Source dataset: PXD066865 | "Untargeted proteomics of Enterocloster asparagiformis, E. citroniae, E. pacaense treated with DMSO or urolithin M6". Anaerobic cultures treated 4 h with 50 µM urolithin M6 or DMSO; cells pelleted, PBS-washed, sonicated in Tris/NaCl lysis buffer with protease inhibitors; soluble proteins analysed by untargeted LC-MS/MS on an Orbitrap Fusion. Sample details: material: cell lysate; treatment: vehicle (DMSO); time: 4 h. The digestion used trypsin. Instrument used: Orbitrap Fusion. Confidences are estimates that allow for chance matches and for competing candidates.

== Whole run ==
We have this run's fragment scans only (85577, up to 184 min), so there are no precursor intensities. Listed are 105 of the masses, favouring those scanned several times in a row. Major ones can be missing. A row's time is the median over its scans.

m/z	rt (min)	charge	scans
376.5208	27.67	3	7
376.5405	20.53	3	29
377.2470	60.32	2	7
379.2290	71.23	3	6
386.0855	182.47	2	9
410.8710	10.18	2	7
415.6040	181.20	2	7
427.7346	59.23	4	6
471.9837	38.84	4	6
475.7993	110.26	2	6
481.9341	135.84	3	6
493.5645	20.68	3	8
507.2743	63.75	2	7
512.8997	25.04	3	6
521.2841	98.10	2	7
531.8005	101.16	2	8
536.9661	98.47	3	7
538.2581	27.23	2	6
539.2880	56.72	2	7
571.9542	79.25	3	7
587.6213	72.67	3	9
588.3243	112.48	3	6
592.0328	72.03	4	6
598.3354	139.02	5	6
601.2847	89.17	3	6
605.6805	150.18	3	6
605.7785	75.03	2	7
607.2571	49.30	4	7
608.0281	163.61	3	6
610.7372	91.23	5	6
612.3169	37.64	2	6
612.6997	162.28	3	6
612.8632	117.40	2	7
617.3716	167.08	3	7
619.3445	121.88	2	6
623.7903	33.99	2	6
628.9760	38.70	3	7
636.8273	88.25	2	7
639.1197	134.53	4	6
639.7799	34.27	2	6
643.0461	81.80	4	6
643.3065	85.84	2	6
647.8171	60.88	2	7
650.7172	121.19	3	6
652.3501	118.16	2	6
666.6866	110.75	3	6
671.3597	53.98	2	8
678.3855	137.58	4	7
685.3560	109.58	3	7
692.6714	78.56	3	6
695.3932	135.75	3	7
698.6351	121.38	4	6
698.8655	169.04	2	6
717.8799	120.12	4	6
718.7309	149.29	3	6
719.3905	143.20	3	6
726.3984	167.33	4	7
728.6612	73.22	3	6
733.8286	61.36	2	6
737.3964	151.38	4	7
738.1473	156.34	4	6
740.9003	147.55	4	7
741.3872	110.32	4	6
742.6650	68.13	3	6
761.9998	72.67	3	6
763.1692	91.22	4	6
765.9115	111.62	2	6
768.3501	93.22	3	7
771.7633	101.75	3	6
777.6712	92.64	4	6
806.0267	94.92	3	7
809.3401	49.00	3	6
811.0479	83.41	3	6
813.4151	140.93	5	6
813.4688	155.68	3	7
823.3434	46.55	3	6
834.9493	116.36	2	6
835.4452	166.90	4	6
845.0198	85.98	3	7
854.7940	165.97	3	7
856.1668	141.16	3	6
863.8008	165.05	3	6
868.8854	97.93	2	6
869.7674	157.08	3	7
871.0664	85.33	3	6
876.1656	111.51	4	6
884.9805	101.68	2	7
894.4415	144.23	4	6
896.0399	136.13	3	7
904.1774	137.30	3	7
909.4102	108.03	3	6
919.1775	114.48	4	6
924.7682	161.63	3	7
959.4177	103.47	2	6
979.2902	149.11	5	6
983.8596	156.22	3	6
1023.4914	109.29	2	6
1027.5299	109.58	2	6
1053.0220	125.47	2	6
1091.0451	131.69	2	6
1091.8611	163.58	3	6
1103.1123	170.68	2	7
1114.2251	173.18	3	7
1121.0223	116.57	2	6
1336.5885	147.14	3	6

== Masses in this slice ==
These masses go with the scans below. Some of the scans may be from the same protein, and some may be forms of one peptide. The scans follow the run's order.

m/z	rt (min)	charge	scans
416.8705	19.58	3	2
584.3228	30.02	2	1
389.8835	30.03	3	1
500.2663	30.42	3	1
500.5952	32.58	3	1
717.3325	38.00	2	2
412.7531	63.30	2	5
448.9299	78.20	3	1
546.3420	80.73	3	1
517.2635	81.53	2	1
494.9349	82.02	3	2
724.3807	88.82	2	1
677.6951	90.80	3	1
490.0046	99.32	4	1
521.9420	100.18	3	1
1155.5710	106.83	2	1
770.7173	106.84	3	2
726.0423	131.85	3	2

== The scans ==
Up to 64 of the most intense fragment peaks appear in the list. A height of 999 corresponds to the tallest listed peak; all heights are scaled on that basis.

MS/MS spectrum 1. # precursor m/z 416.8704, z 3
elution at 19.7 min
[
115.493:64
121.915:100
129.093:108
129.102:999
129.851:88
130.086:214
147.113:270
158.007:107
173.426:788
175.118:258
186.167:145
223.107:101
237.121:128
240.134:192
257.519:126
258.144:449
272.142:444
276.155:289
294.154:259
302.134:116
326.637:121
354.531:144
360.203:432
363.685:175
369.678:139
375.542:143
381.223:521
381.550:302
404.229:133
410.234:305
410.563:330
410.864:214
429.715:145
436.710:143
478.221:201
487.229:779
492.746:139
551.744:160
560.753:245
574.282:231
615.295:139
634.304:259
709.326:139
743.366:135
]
Assigned peaks: [(147.11, "y1 +K"), (276.16, "y2 +E"), (436.71, "y7^2+"), (560.75, "y9^2+ +M(ox)T"), (487.23, "b8^2+"), (551.74, "b9^2+ +E"), (129.10, "y1-18"), (130.09, "y1-17"), (258.14, "y2-18"), (634.30, "b5-18"), (478.22, "b8-18^2+"), (410.86, "prec-18^3+")]
Proposed sequence: KM(ox)TM(ox)KSFSEK, less likely, 35%
From: DNA-binding helix-turn-helix protein (CLOSTASPAR_00190, C0CT92, [Clostridium] asparagiforme), if the peptide is right

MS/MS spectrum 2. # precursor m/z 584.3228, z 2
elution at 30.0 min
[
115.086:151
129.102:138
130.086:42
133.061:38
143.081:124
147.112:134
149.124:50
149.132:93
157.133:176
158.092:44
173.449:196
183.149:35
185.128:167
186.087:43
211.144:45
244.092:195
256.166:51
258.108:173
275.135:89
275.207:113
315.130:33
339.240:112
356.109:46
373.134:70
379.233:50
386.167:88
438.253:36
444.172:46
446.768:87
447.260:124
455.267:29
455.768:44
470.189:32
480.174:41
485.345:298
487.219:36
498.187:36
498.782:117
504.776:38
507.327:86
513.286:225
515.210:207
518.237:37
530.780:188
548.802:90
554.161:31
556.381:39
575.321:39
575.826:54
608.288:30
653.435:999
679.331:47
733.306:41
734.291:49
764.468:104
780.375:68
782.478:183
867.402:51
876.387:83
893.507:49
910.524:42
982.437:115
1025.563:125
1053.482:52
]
Assigned peaks: [(147.11, "y1 +K"), (275.21, "y2 +K"), (485.35, "y4 +PI"), (556.38, "y5 +A"), (653.44, "y6 +P"), (782.48, "y7 +E"), (910.52, "y8 +Q"), (455.77, "y8^2+"), (1025.56, "y9 +D"), (513.29, "y9^2+"), (548.80, "y10^2+ +A"), (143.08, "b2 +AA"), (258.11, "b3 +D"), (386.17, "b4 +Q"), (515.21, "b5 +E"), (129.10, "y1-18"), (130.09, "y1-17"), (764.47, "y7-18"), (893.51, "y8-17"), (446.77, "y8-18^2+"), (447.26, "y8-17^2+"), (504.78, "y9-17^2+"), (498.19, "b5-17"), (115.09, "a2"), (575.32, "prec-18^2+"), (183.15, "int(PI-28)"), (211.14, "int(PI)"), (244.09, "int(DQ)"), (315.13, "int(ADQ)"), (339.24, "int(PIK)"), (373.13, "int(DQE)"), (379.23, "int(PAPI)"), (444.17, "int(ADQE)"), (470.19, "int(DQEP)"), (507.33, "int(PAPIK)"), (575.83, "prec-18^2+ isotope")]
Proposed sequence: AADQEPAPIKK, almost certain, 99%
From: YhcH/YjgK/YiaL family protein (GPL26_02150, A0A3E2VEZ0, Enterocloster citroniae)

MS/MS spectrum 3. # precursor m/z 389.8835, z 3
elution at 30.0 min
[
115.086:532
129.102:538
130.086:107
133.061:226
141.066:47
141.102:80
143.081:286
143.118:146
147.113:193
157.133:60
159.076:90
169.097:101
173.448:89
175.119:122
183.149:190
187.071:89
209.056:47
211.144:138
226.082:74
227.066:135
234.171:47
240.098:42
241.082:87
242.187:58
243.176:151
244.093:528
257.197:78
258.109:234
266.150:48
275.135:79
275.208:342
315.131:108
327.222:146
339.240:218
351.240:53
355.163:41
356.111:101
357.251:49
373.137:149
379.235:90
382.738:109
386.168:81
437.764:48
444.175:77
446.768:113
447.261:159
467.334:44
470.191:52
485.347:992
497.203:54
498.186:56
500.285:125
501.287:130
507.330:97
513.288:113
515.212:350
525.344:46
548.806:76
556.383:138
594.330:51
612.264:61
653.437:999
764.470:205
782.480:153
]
The same neutral mass as scan 2, in a different charge state and at about the same time. Shared peaks include that scan's y1, y2, y4, y5, y6, y7, y9^2+ and y10^2+.
Assigned peaks: [(147.11, "y1 +K"), (275.21, "y2 +K"), (485.35, "y4 +PI"), (243.18, "y4^2+"), (556.38, "y5 +A"), (653.44, "y6 +P"), (327.22, "y6^2+"), (782.48, "y7 +E"), (513.29, "y9^2+ +DQ"), (548.81, "y10^2+ +A"), (143.08, "b2 +AA"), (258.11, "b3 +D"), (386.17, "b4 +Q"), (515.21, "b5 +E"), (612.26, "b6 +P"), (129.10, "y1-18"), (130.09, "y1-17"), (257.20, "y2-18"), (467.33, "y4-18"), (764.47, "y7-18"), (382.74, "y7-18^2+"), (446.77, "y8-18^2+"), (447.26, "y8-17^2+"), (240.10, "b3-18"), (497.20, "b5-18"), (498.19, "b5-17"), (115.09, "a2"), (141.10, "int(PA-28)"), (159.08, "int(AD-28)"), (169.10, "int(PA)"), (183.15, "int(PI-28)"), (187.07, "int(AD)"), (211.14, "int(PI)"), (242.19, "int(IK)"), (244.09, "int(DQ)"), (266.15, "int(PAP)"), (315.13, "int(ADQ)"), (339.24, "int(PIK)"), (355.16, "int(QEP)"), (373.14, "int(DQE)"), (379.24, "int(PAPI)"), (444.18, "int(ADQE)"), (470.19, "int(DQEP)"), (507.33, "int(PAPIK)")]
Proposed sequence: AADQEPAPIKK, almost certain, 99%
From: YhcH/YjgK/YiaL family protein (GPL26_02150, A0A3E2VEZ0, Enterocloster citroniae)

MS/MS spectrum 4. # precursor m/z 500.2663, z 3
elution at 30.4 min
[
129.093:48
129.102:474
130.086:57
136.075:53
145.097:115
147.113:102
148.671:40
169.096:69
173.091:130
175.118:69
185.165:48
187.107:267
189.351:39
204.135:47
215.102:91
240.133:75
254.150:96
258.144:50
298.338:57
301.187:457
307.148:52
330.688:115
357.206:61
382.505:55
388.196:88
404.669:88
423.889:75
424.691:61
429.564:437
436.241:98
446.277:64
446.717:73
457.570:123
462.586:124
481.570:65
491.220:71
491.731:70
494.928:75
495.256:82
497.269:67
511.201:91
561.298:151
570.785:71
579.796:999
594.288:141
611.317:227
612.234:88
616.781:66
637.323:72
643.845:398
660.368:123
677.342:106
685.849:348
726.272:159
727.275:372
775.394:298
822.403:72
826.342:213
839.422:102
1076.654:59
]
Assigned peaks: [(147.11, "y1 +K"), (204.14, "y2 +G"), (446.28, "y4 +KN"), (561.30, "y5 +D"), (660.37, "y6 +V"), (330.69, "y6^2+"), (775.39, "y7 +D"), (637.32, "y12^2+"), (685.85, "y13^2+ +P"), (457.57, "y13^3+"), (497.27, "b5"), (611.32, "b6 +N"), (839.42, "b8 +ID"), (129.10, "y1-18"), (130.09, "y1-17"), (187.11, "y2-17"), (677.34, "y13-17^2+"), (240.13, "b5-18^2+"), (594.29, "b6-17"), (822.40, "b8-17")]
Proposed sequence: KPAAENIDVDKNGK, almost certain, 99%
From: Formate--tetrahydrofolate ligase (fhs, A0AA41FHF6, Enterocloster citroniae)

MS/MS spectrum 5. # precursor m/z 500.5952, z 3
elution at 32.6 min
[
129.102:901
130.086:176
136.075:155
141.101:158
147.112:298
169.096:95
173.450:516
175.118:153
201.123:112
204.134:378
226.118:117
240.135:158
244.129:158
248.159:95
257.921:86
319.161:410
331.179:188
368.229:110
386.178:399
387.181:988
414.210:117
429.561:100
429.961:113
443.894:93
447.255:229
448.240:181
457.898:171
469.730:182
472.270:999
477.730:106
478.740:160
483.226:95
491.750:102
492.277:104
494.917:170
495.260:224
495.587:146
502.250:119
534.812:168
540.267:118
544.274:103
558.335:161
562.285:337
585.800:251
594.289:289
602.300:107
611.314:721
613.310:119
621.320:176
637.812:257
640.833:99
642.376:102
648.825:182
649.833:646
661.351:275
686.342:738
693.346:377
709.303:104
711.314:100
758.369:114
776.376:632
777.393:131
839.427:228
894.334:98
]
Relative to scan 4, the neutral mass is about 0.99 Da heavier. Recurring here: scan 4's b6, b8, y1 and y2. Moved by the same mass, divided by the ion's charge: that scan's y4 to 447.26, y5 to 562.29, y6 to 661.35, y6^2+ to 331.18, y7 to 776.38.
Assigned peaks: [(147.11, "y1 +K"), (204.13, "y2 +G"), (319.16, "y3 +N(deam)"), (447.26, "y4 +K"), (562.29, "y5 +D"), (661.35, "y6 +V"), (331.18, "y6^2+"), (776.38, "y7 +D"), (502.25, "y9^2+ +NI"), (602.30, "y11^2+ +AE"), (637.81, "y12^2+ +A"), (686.34, "y13^2+ +P"), (457.90, "y13^3+"), (368.23, "b4"), (611.31, "b6 +EN"), (839.43, "b8 +ID"), (648.83, "b12^2+"), (129.10, "y1-18"), (130.09, "y1-17"), (544.27, "y5-18"), (758.37, "y7-18"), (240.14, "b5-18^2+"), (594.29, "b6-17"), (494.92, "prec-17^3+")]
Proposed sequence: KPAAENIDVDKN(deam)GK, almost certain, 99%
From: Formate--tetrahydrofolate ligase (fhs, A0AA41FHF6, Enterocloster citroniae)

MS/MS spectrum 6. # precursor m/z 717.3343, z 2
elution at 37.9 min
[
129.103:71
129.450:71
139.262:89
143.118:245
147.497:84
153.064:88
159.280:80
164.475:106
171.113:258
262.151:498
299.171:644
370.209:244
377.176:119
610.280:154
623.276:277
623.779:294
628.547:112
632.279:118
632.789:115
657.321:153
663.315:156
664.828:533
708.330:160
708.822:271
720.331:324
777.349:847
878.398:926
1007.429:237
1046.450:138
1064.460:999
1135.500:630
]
Assigned peaks: [(262.15, "y2 +SR"), (377.18, "y3 +D"), (720.33, "y8"), (777.35, "y9 +G"), (878.40, "y10 +T"), (1007.43, "y11 +E"), (1064.46, "y12 +G"), (1135.50, "y13 +A"), (632.28, "y14^2+ +Q"), (171.11, "b2 +GL"), (299.17, "b3 +Q"), (370.21, "b4 +A"), (657.32, "b7 +GET"), (1046.45, "y12-18"), (623.28, "y14-18^2+"), (143.12, "a2"), (708.33, "prec-18^2+"), (708.82, "prec-17^2+"), (623.78, "y14-18^2+ isotope")]
Proposed sequence: GLQAGETGGGSAADSR, almost certain, 99%
From: Negative regulator of genetic competence (MecA) (CLOSTASPAR_00116, C0CT21, [Clostridium] asparagiforme)

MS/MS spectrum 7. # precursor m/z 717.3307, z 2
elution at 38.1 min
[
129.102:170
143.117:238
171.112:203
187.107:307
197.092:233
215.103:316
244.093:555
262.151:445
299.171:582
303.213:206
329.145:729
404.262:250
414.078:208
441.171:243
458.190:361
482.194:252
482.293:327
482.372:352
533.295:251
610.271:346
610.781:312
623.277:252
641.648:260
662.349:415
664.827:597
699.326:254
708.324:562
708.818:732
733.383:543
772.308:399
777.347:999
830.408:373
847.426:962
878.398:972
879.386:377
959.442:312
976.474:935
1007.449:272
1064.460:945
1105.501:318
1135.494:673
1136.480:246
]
The same precursor as scan 6 and at about the same time. Recurring here: that scan's b2, b3, y2, y9, y10, y11, y12 and y13.
Assigned peaks: [(262.15, "y2 +SR"), (777.35, "y9"), (878.40, "y10 +T"), (1007.45, "y11 +E"), (1064.46, "y12 +G"), (1135.49, "y13 +A"), (171.11, "b2 +GL"), (299.17, "b3 +Q"), (623.28, "y14-18^2+"), (143.12, "a2"), (708.32, "prec-18^2+"), (708.82, "prec-17^2+")]
Proposed sequence: GLQAGETGGGSAADSR, highly likely, 90%
From: Negative regulator of genetic competence (MecA) (CLOSTASPAR_00116, C0CT21, [Clostridium] asparagiforme)

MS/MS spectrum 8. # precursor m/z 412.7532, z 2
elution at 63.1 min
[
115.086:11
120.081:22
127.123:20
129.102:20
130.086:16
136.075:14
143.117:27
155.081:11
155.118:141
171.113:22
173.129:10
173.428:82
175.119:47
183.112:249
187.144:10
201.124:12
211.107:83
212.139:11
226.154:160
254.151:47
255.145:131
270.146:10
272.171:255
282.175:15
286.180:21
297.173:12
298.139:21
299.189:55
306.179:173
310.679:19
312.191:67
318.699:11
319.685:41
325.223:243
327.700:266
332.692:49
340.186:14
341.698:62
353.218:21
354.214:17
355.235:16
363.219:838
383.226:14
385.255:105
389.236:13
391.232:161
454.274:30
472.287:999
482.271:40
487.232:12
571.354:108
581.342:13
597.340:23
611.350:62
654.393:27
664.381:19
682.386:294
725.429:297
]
Assigned peaks: none
Proposed sequence: unknown

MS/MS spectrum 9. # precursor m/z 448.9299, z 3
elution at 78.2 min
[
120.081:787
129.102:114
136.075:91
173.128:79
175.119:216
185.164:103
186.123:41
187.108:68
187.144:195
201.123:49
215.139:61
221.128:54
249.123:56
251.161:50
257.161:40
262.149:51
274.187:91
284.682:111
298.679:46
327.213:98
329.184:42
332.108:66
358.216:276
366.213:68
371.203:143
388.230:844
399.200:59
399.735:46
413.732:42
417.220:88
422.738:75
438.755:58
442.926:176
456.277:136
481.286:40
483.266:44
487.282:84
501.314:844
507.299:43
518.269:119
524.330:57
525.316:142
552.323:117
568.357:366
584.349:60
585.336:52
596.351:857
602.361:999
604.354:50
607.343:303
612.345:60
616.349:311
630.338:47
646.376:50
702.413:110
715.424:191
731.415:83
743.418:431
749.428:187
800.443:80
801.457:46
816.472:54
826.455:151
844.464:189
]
Assigned peaks: [(175.12, "y1 +R"), (274.19, "y2 +V"), (388.23, "y3 +N"), (501.31, "y4 +I"), (251.16, "y4^2+"), (602.36, "y5 +T"), (749.43, "y6 +F"), (616.35, "y11^2+"), (327.21, "b3 +LGR"), (525.32, "b5 +PT"), (596.35, "b6 +A"), (298.68, "b6^2+"), (743.42, "b7 +F"), (844.46, "b8 +T"), (422.74, "b8^2+"), (257.16, "y2-17"), (371.20, "y3-17"), (584.35, "y5-18"), (585.34, "y5-17"), (731.42, "y6-18"), (366.21, "y6-18^2+"), (607.34, "y11-18^2+"), (507.30, "b5-18"), (826.46, "b8-18"), (413.73, "b8-18^2+"), (568.36, "a6"), (715.42, "a7"), (816.47, "a8"), (442.93, "prec-18^3+"), (187.14, "int(TI-28)"), (215.14, "int(TI)"), (221.13, "int(FT-28)"), (249.12, "int(FT)"), (329.18, "int(TIN)"), (120.08, "immonium F")]
Proposed sequence: LGRPTAFTINVR, almost certain, 99%
From: Formate--tetrahydrofolate ligase (fhs, A0AA41FHF6, Enterocloster citroniae)

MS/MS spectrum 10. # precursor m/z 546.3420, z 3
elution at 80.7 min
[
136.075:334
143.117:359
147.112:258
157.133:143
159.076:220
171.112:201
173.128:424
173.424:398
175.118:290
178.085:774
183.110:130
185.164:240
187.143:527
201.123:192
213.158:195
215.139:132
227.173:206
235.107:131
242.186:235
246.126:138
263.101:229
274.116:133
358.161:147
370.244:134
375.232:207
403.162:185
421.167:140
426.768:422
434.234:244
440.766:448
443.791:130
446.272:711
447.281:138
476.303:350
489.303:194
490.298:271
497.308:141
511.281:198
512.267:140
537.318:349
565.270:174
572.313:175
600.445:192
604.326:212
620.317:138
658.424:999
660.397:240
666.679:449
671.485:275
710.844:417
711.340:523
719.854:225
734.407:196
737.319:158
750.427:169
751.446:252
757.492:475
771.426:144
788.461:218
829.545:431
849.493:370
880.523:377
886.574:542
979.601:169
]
Assigned peaks: [(175.12, "y1 +R"), (375.23, "y3 +TV"), (446.27, "y4 +A"), (658.42, "y6 +LV"), (757.49, "y7 +V"), (370.24, "b4"), (880.52, "b9"), (440.77, "b9^2+"), (979.60, "b10 +V"), (490.30, "b10^2+"), (183.11, "b2-17")]
Proposed sequence: KAGLKPDAVVLVATVR, highly likely, 90%
From: Formate--tetrahydrofolate ligase (fhs, A0AA41FHF6, Enterocloster citroniae)

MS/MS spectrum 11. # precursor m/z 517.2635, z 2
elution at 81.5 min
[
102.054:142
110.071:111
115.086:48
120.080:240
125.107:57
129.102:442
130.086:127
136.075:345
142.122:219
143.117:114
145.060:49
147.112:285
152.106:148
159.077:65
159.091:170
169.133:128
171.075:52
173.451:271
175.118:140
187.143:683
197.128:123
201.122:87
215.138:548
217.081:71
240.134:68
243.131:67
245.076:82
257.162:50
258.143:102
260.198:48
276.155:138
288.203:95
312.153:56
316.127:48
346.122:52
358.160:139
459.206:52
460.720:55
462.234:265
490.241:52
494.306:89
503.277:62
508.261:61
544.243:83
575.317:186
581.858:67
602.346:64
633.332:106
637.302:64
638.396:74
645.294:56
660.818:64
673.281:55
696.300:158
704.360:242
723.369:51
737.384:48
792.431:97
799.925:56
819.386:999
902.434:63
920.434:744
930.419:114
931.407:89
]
Assigned peaks: [(147.11, "y1 +K"), (276.16, "y2 +E"), (462.23, "y3 +W"), (575.32, "y4 +L"), (704.36, "y5 +E"), (819.39, "y6 +D"), (920.43, "y7 +T"), (460.72, "y7^2+"), (215.14, "b2 +LT"), (459.21, "b4 +DE"), (129.10, "y1-18"), (130.09, "y1-17"), (258.14, "y2-18"), (197.13, "b2-18"), (312.15, "b3-18"), (187.14, "a2"), (508.26, "prec-18^2+"), (217.08, "int(TD)"), (243.13, "int(EL)"), (245.08, "int(DE)"), (316.13, "int(WE)"), (346.12, "int(TDE)"), (358.16, "int(DEL)"), (544.24, "int(DELW)"), (102.05, "immonium E"), (159.09, "immonium W")]
Proposed sequence: LTDELWEK, almost certain, 99%
From: Formate--tetrahydrofolate ligase (fhs, A0AA41FHF6, Enterocloster citroniae)

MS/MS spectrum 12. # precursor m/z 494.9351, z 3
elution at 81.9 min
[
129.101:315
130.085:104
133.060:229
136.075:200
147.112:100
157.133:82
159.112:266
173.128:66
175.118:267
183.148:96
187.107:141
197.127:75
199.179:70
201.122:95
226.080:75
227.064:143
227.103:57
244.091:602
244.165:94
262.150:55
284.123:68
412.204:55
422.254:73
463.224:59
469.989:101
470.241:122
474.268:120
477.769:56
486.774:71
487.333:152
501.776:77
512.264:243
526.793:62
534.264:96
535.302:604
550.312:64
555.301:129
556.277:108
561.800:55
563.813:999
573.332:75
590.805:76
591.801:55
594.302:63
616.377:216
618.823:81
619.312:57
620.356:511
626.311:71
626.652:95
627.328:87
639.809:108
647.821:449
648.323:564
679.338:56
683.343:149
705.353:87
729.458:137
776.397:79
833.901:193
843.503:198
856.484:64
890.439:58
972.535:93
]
Assigned peaks: [(175.12, "y1 +R"), (487.33, "y4 +ALK"), (616.38, "y5 +E"), (729.46, "y6 +L"), (843.50, "y7 +N"), (422.25, "y7^2+"), (972.54, "y8 +E"), (486.77, "y8^2+"), (535.30, "y9^2+ +P"), (563.81, "y10^2+ +G"), (620.36, "y11^2+ +L"), (244.09, "b2 +DQ"), (477.77, "y8-18^2+"), (526.79, "y9-17^2+"), (555.30, "y10-17^2+"), (226.08, "b2-18"), (227.06, "b2-17"), (227.10, "int(PE)"), (284.12, "int(GPE)")]
Proposed sequence: DQLGPENLEALKR, almost certain, 99%
From: Formate--tetrahydrofolate ligase (fhs, A0AA41FHF6, Enterocloster citroniae)

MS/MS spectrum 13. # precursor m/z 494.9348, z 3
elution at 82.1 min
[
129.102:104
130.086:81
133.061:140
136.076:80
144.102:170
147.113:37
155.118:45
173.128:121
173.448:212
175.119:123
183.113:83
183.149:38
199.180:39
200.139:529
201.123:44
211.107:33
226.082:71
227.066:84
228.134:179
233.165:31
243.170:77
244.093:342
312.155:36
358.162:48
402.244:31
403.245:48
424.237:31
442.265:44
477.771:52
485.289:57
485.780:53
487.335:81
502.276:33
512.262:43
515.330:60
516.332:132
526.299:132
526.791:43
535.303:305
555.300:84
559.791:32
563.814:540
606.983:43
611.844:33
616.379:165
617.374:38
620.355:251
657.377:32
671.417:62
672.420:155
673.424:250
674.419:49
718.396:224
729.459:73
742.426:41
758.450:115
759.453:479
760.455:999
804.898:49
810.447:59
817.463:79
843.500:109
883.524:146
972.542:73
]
The same precursor as scan 12 and at about the same time. Recurring here: that scan's y4, y5, y6, y7, y8, y9^2+, y10^2+ and y11^2+.
Assigned peaks: [(175.12, "y1 +R"), (487.34, "y4 +ALK"), (616.38, "y5 +E"), (729.46, "y6 +L"), (843.50, "y7 +N"), (972.54, "y8 +E"), (535.30, "y9^2+ +P"), (563.81, "y10^2+ +G"), (620.36, "y11^2+ +L"), (244.09, "b2 +DQ"), (200.14, "y3-17^2+"), (477.77, "y8-18^2+"), (526.30, "y9-18^2+"), (526.79, "y9-17^2+"), (555.30, "y10-17^2+"), (611.84, "y11-17^2+"), (226.08, "b2-18"), (227.07, "b2-17"), (442.27, "int(EALK)")]
Proposed sequence: DQLGPENLEALKR, almost certain, 99%
From: Formate--tetrahydrofolate ligase (fhs, A0AA41FHF6, Enterocloster citroniae)

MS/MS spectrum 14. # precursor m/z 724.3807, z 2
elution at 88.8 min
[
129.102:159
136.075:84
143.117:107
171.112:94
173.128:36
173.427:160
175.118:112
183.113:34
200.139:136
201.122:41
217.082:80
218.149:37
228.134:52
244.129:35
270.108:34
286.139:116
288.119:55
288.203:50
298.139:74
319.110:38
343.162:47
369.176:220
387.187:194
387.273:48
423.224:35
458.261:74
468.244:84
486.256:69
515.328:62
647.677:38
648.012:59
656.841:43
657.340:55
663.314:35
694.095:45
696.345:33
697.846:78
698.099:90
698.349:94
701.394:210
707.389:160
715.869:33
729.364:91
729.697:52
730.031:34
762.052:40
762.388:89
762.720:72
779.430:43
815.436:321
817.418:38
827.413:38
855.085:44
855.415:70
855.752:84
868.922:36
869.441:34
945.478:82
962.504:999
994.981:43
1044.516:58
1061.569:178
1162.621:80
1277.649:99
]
Assigned peaks: [(175.12, "y1 +R"), (288.20, "y2 +I"), (387.27, "y3 +V"), (515.33, "y4 +Q"), (701.39, "y6 +GE"), (815.44, "y7 +N"), (962.50, "y8 +F"), (1061.57, "y9 +V"), (1162.62, "y10 +T"), (1277.65, "y11 +D"), (171.11, "b2 +VA"), (286.14, "b3 +D"), (387.19, "b4 +T"), (486.26, "b5 +V"), (945.48, "y8-17"), (369.18, "b4-18"), (468.24, "b5-18"), (729.36, "b7-18"), (143.12, "a2"), (458.26, "a5"), (715.87, "prec-17^2+"), (173.13, "int(TV-28)"), (183.11, "int(TV-18)"), (200.14, "int(QV-28)"), (201.12, "int(TV)"), (217.08, "int(DT)"), (228.13, "int(QV)"), (270.11, "int(ADT-18)"), (288.12, "int(ADT)")]
Proposed sequence: VADTVFNGEQVIR, almost certain, 99%
From: NAD(+) synthase (glutamine-hydrolyzing) (CLOSTASPAR_06853, C0DC46, [Clostridium] asparagiforme)

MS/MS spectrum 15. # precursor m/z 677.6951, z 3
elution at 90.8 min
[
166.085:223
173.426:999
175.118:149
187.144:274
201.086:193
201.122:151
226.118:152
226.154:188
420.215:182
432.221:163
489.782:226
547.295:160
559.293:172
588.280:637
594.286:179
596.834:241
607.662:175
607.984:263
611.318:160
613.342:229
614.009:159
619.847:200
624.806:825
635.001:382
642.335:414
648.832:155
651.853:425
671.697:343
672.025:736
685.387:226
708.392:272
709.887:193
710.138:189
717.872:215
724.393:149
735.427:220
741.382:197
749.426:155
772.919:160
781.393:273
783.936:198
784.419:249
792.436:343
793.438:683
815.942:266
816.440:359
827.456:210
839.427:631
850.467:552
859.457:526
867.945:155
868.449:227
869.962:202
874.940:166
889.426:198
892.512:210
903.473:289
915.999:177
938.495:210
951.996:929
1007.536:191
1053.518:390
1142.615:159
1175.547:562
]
Compared with scan 5, the neutral mass is about 531.30 Da heavier. The peaks in common include that scan's b6, b8 and b12^2+. Shifted by that mass, divided by the ion's charge: scan 5's y2 to 735.43 (y7 here), y3 to 850.47 (y8 here), y6^2+ to 596.83 (y11^2+ here), y11^2+ to 867.95 (y16^2+ here), y12^2+ to 903.47 (y17^2+ here).
Assigned peaks: [(166.09, "y1 +F"), (735.43, "y7"), (850.47, "y8 +N(deam)"), (489.78, "y9^2+ +K"), (547.30, "y10^2+ +D"), (596.83, "y11^2+ +V"), (867.95, "y16^2+"), (903.47, "y17^2+ +A"), (952.00, "y18^2+ +P"), (635.00, "y18^3+"), (226.15, "b2 +KP"), (611.32, "b6"), (724.39, "b7 +I"), (839.43, "b8 +D"), (420.22, "b8^2+"), (938.50, "b9 +V"), (1053.52, "b10 +D"), (648.83, "b12^2+ +KN(deam)"), (741.38, "b14^2+ +GK"), (594.29, "b6-17"), (868.45, "b17-17^2+"), (671.70, "prec-18^3+"), (672.03, "prec-17^3+")]
Proposed sequence: KPAAENIDVDKN(deam)GKITGLF, almost certain, 98%
From: Formate--tetrahydrofolate ligase (fhs, A0AA41FHF6, Enterocloster citroniae)

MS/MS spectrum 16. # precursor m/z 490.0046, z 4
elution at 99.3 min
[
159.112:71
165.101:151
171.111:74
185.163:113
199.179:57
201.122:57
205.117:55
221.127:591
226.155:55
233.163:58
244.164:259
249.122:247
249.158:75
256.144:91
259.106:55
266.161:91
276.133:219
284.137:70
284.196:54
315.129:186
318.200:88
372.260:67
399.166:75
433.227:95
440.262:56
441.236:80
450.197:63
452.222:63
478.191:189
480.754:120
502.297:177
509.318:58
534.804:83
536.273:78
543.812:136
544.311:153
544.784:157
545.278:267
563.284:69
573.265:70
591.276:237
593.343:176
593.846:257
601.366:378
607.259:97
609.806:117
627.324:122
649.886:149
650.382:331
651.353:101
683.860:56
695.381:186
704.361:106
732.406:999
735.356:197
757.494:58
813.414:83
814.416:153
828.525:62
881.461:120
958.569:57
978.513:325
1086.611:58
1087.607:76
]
Assigned peaks: [(244.16, "y2 +PK"), (372.26, "y3 +K"), (509.32, "y4 +H"), (695.38, "y6 +DA"), (881.46, "y7 +W"), (441.24, "y7^2+"), (978.51, "y8 +P"), (627.32, "y10^2+ +FQ"), (683.86, "y11^2+ +I"), (315.13, "b3 +ADQ"), (478.19, "b4 +Y"), (591.28, "b5 +L"), (704.36, "b6 +I"), (226.16, "y2-18"), (480.75, "y8-18^2+"), (544.78, "y9-18^2+"), (545.28, "y9-17^2+"), (573.27, "b5-18"), (450.20, "a4"), (563.28, "a5"), (399.17, "int(PWD)"), (452.22, "int(DAHK)"), (502.30, "int(LIFQ)"), (607.26, "int(PWDAH)"), (735.36, "int(PWDAHK)")]
Proposed sequence: ADQYLIFQPWDAHKPK, almost certain, 99%
From: YhcH/YjgK/YiaL family protein (GPL26_02150, A0A3E2VEZ0, Enterocloster citroniae)
Probably mixed in: AVIVEEAELVIKR, charge 3, m/z 490.30; its peaks: b2 171.11, b3 284.20, y6 757.49, y7 828.53, y9 1086.61

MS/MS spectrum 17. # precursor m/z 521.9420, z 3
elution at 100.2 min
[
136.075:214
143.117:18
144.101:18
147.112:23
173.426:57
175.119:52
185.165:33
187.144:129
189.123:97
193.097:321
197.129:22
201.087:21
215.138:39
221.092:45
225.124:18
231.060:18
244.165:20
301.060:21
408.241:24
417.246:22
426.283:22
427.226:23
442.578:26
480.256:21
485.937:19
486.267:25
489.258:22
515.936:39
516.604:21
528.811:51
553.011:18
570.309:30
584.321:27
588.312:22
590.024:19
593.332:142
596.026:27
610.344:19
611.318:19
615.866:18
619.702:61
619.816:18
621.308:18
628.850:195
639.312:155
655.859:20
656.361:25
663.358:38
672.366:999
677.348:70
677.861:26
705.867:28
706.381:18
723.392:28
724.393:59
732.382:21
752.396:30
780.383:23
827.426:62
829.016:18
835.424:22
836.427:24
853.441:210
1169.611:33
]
Assigned peaks: [(175.12, "y1 +R"), (417.25, "y3 +LE"), (408.24, "y6^2+ +REI"), (528.81, "y8^2+ +QI"), (593.33, "y9^2+ +E"), (628.85, "y10^2+ +A"), (672.37, "y11^2+ +S"), (221.09, "b2 +GY"), (584.32, "y9-18^2+"), (663.36, "y11-18^2+"), (193.10, "a2"), (515.94, "prec-18^3+"), (201.09, "int(AE)"), (136.08, "immonium Y")]
Proposed sequence: GYSAEQIREILER, almost certain, 99%
From: EDD domain protein, DegV family (CLOSTASPAR_02149, C0CYS2, [Clostridium] asparagiforme)

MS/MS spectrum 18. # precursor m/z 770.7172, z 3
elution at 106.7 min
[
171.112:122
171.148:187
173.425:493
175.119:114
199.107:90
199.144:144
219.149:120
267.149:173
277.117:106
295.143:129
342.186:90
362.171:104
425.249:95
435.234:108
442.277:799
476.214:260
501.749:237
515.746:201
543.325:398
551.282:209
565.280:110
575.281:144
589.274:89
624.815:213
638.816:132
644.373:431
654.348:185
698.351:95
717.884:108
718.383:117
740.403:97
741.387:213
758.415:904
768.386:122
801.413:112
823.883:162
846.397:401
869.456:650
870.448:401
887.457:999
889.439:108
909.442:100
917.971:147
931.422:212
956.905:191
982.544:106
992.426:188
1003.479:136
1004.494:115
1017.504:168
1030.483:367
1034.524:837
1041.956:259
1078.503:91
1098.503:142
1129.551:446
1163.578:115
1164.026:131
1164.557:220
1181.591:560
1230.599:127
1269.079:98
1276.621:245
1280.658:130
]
Assigned peaks: [(175.12, "y1 +R"), (442.28, "y4 +PGL"), (543.33, "y5 +T"), (644.37, "y6 +T"), (758.42, "y7 +N"), (887.46, "y8 +E"), (1034.52, "y9 +F"), (1181.59, "y10 +F"), (1280.66, "y11 +V"), (917.97, "y16^2+"), (199.11, "b2 +TP"), (362.17, "b3 +Y"), (476.21, "b4 +N"), (931.42, "b8"), (1030.48, "b9 +V"), (515.75, "b9^2+"), (1129.55, "b10 +V"), (565.28, "b10^2+"), (1276.62, "b11 +F"), (638.82, "b11^2+"), (425.25, "y4-17"), (740.40, "y7-18"), (741.39, "y7-17"), (1017.50, "y9-17"), (1163.58, "y10-18"), (1164.56, "y10-17"), (171.11, "a2"), (171.15, "int(VV-28)"), (199.14, "int(VV)"), (267.15, "int(FF-28)"), (277.12, "int(FE)"), (295.14, "int(FF)"), (654.35, "int(PDKDVV)")]
Proposed sequence: TPYNPDKDVVFFENTTPGLR, almost certain, 99%
From: YhcH/YjgK/YiaL family protein (GPL26_02150, A0A3E2VEZ0, Enterocloster citroniae)

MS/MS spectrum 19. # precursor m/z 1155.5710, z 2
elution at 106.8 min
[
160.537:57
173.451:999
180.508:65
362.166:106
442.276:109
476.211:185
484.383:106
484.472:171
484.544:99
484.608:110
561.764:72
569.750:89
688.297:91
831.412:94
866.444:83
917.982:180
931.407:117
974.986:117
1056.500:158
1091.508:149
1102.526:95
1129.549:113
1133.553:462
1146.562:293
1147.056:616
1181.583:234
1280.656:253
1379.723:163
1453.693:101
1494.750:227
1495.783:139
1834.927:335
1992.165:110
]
The same neutral mass as scan 18, in a different charge state and at about the same time. The peaks in common include that scan's b3, b4, b8, b10, y4, y10 and y11.
Assigned peaks: [(442.28, "y4"), (1181.58, "y10"), (1280.66, "y11 +V"), (1379.72, "y12 +V"), (1494.75, "y13 +D"), (1834.93, "y16 +PDK"), (974.99, "y17^2+ +N"), (1056.50, "y18^2+ +Y"), (362.17, "b3 +TPY"), (476.21, "b4 +N"), (688.30, "b6 +PD"), (931.41, "b8 +KD"), (1129.55, "b10 +VV"), (1146.56, "prec-18^2+"), (1147.06, "prec-17^2+")]
Proposed sequence: TPYNPDKDVVFFENTTPGLR, highly likely, 90%
From: YhcH/YjgK/YiaL family protein (GPL26_02150, A0A3E2VEZ0, Enterocloster citroniae)

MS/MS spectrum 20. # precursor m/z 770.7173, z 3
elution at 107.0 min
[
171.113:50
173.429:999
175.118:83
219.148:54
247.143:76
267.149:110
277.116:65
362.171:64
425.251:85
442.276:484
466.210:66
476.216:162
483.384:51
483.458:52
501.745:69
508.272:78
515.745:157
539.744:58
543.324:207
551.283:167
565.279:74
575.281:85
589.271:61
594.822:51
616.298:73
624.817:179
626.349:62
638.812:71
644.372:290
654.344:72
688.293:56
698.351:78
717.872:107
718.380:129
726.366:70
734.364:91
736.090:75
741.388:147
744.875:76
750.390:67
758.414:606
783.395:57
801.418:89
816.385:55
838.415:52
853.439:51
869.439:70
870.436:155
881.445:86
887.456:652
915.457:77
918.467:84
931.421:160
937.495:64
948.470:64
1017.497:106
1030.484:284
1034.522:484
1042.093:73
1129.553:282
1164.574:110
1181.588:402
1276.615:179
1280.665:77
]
The same precursor as scan 18 and at about the same time. Recurring here: that scan's y4, y5, y6, y7, y8, y9, y10 and y11.
Assigned peaks: [(175.12, "y1 +R"), (442.28, "y4 +PGL"), (543.32, "y5 +T"), (644.37, "y6 +T"), (758.41, "y7 +N"), (887.46, "y8 +E"), (1034.52, "y9 +F"), (1181.59, "y10 +F"), (1280.67, "y11 +V"), (869.44, "y15^2+"), (362.17, "b3 +TPY"), (476.22, "b4 +N"), (688.29, "b6 +PD"), (816.39, "b7 +K"), (931.42, "b8 +D"), (466.21, "b8^2+"), (1030.48, "b9 +V"), (515.75, "b9^2+"), (1129.55, "b10 +V"), (565.28, "b10^2+"), (1276.62, "b11 +F"), (638.81, "b11^2+"), (425.25, "y4-17"), (741.39, "y7-17"), (870.44, "y8-17"), (1017.50, "y9-17"), (1164.57, "y10-17"), (171.11, "a2"), (219.15, "int(VF-28)"), (247.14, "int(VF)"), (277.12, "int(FE)"), (654.34, "int(PDKDVV)")]
Proposed sequence: TPYNPDKDVVFFENTTPGLR, almost certain, 99%
From: YhcH/YjgK/YiaL family protein (GPL26_02150, A0A3E2VEZ0, Enterocloster citroniae)

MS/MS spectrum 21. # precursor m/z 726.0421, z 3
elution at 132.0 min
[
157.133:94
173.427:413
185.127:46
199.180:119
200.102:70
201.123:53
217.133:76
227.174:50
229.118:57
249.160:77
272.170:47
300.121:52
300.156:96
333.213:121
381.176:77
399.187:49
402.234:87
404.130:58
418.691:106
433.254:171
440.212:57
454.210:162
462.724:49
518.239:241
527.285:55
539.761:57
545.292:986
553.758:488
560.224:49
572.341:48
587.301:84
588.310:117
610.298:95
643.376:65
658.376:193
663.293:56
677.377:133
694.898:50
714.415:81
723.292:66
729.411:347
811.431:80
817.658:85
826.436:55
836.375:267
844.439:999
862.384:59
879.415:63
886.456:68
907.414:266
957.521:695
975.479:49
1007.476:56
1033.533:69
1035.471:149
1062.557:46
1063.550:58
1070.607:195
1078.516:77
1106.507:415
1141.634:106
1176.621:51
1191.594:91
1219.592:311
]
Assigned peaks: none
Proposed sequence: none found

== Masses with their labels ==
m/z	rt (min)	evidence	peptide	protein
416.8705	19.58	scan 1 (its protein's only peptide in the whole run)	KM(ox)TM(ox)KSFSEK (only a guess)	DNA-binding helix-turn-helix protein (C0CT92), if the peptide is right (rests on one peptide)
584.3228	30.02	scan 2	AADQEPAPIKK	YhcH/YjgK/YiaL family protein (A0A3E2VEZ0)
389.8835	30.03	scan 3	AADQEPAPIKK	YhcH/YjgK/YiaL family protein (A0A3E2VEZ0)
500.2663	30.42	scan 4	KPAAENIDVDKNGK	fhs
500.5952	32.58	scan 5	KPAAENIDVDKN(deam)GK	fhs
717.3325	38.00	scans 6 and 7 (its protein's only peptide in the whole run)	GLQAGETGGGSAADSR	Negative regulator of genetic competence (MecA) (C0CT21) (rests on one peptide)
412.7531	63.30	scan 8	unlabelled	-
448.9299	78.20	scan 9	LGRPTAFTINVR	fhs
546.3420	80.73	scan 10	KAGLKPDAVVLVATVR	fhs
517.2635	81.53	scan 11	LTDELWEK	fhs
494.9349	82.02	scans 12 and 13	DQLGPENLEALKR	fhs
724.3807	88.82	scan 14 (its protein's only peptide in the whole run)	VADTVFNGEQVIR	NAD(+) synthase (glutamine-hydrolyzing) (C0DC46) (rests on one peptide)
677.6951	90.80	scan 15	KPAAENIDVDKN(deam)GKITGLF	fhs
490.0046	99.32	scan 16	ADQYLIFQPWDAHKPK	YhcH/YjgK/YiaL family protein (A0A3E2VEZ0)
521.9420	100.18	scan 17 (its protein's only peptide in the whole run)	GYSAEQIREILER	EDD domain protein, DegV family (C0CYS2) (rests on one peptide)
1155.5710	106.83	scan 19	TPYNPDKDVVFFENTTPGLR	YhcH/YjgK/YiaL family protein (A0A3E2VEZ0)
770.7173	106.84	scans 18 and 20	TPYNPDKDVVFFENTTPGLR	YhcH/YjgK/YiaL family protein (A0A3E2VEZ0)
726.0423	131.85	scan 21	unlabelled	-

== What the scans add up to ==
- Scans 2, 3, 16, 18, 19 and 20: 3 peptides of YhcH/YjgK/YiaL family protein (GPL26_02150, A0A3E2VEZ0, Enterocloster citroniae). These scans cover residues 96-115 and 120-146 of its 154 residues.
- Scans 4, 5, 9, 10, 11, 12, 13 and 15: 6 peptides of Formate--tetrahydrofolate ligase (fhs, A0AA41FHF6, Enterocloster citroniae). These scans cover residues 40-47, 317-332, 343-355, 500-511 and 538-556 of its 556 residues.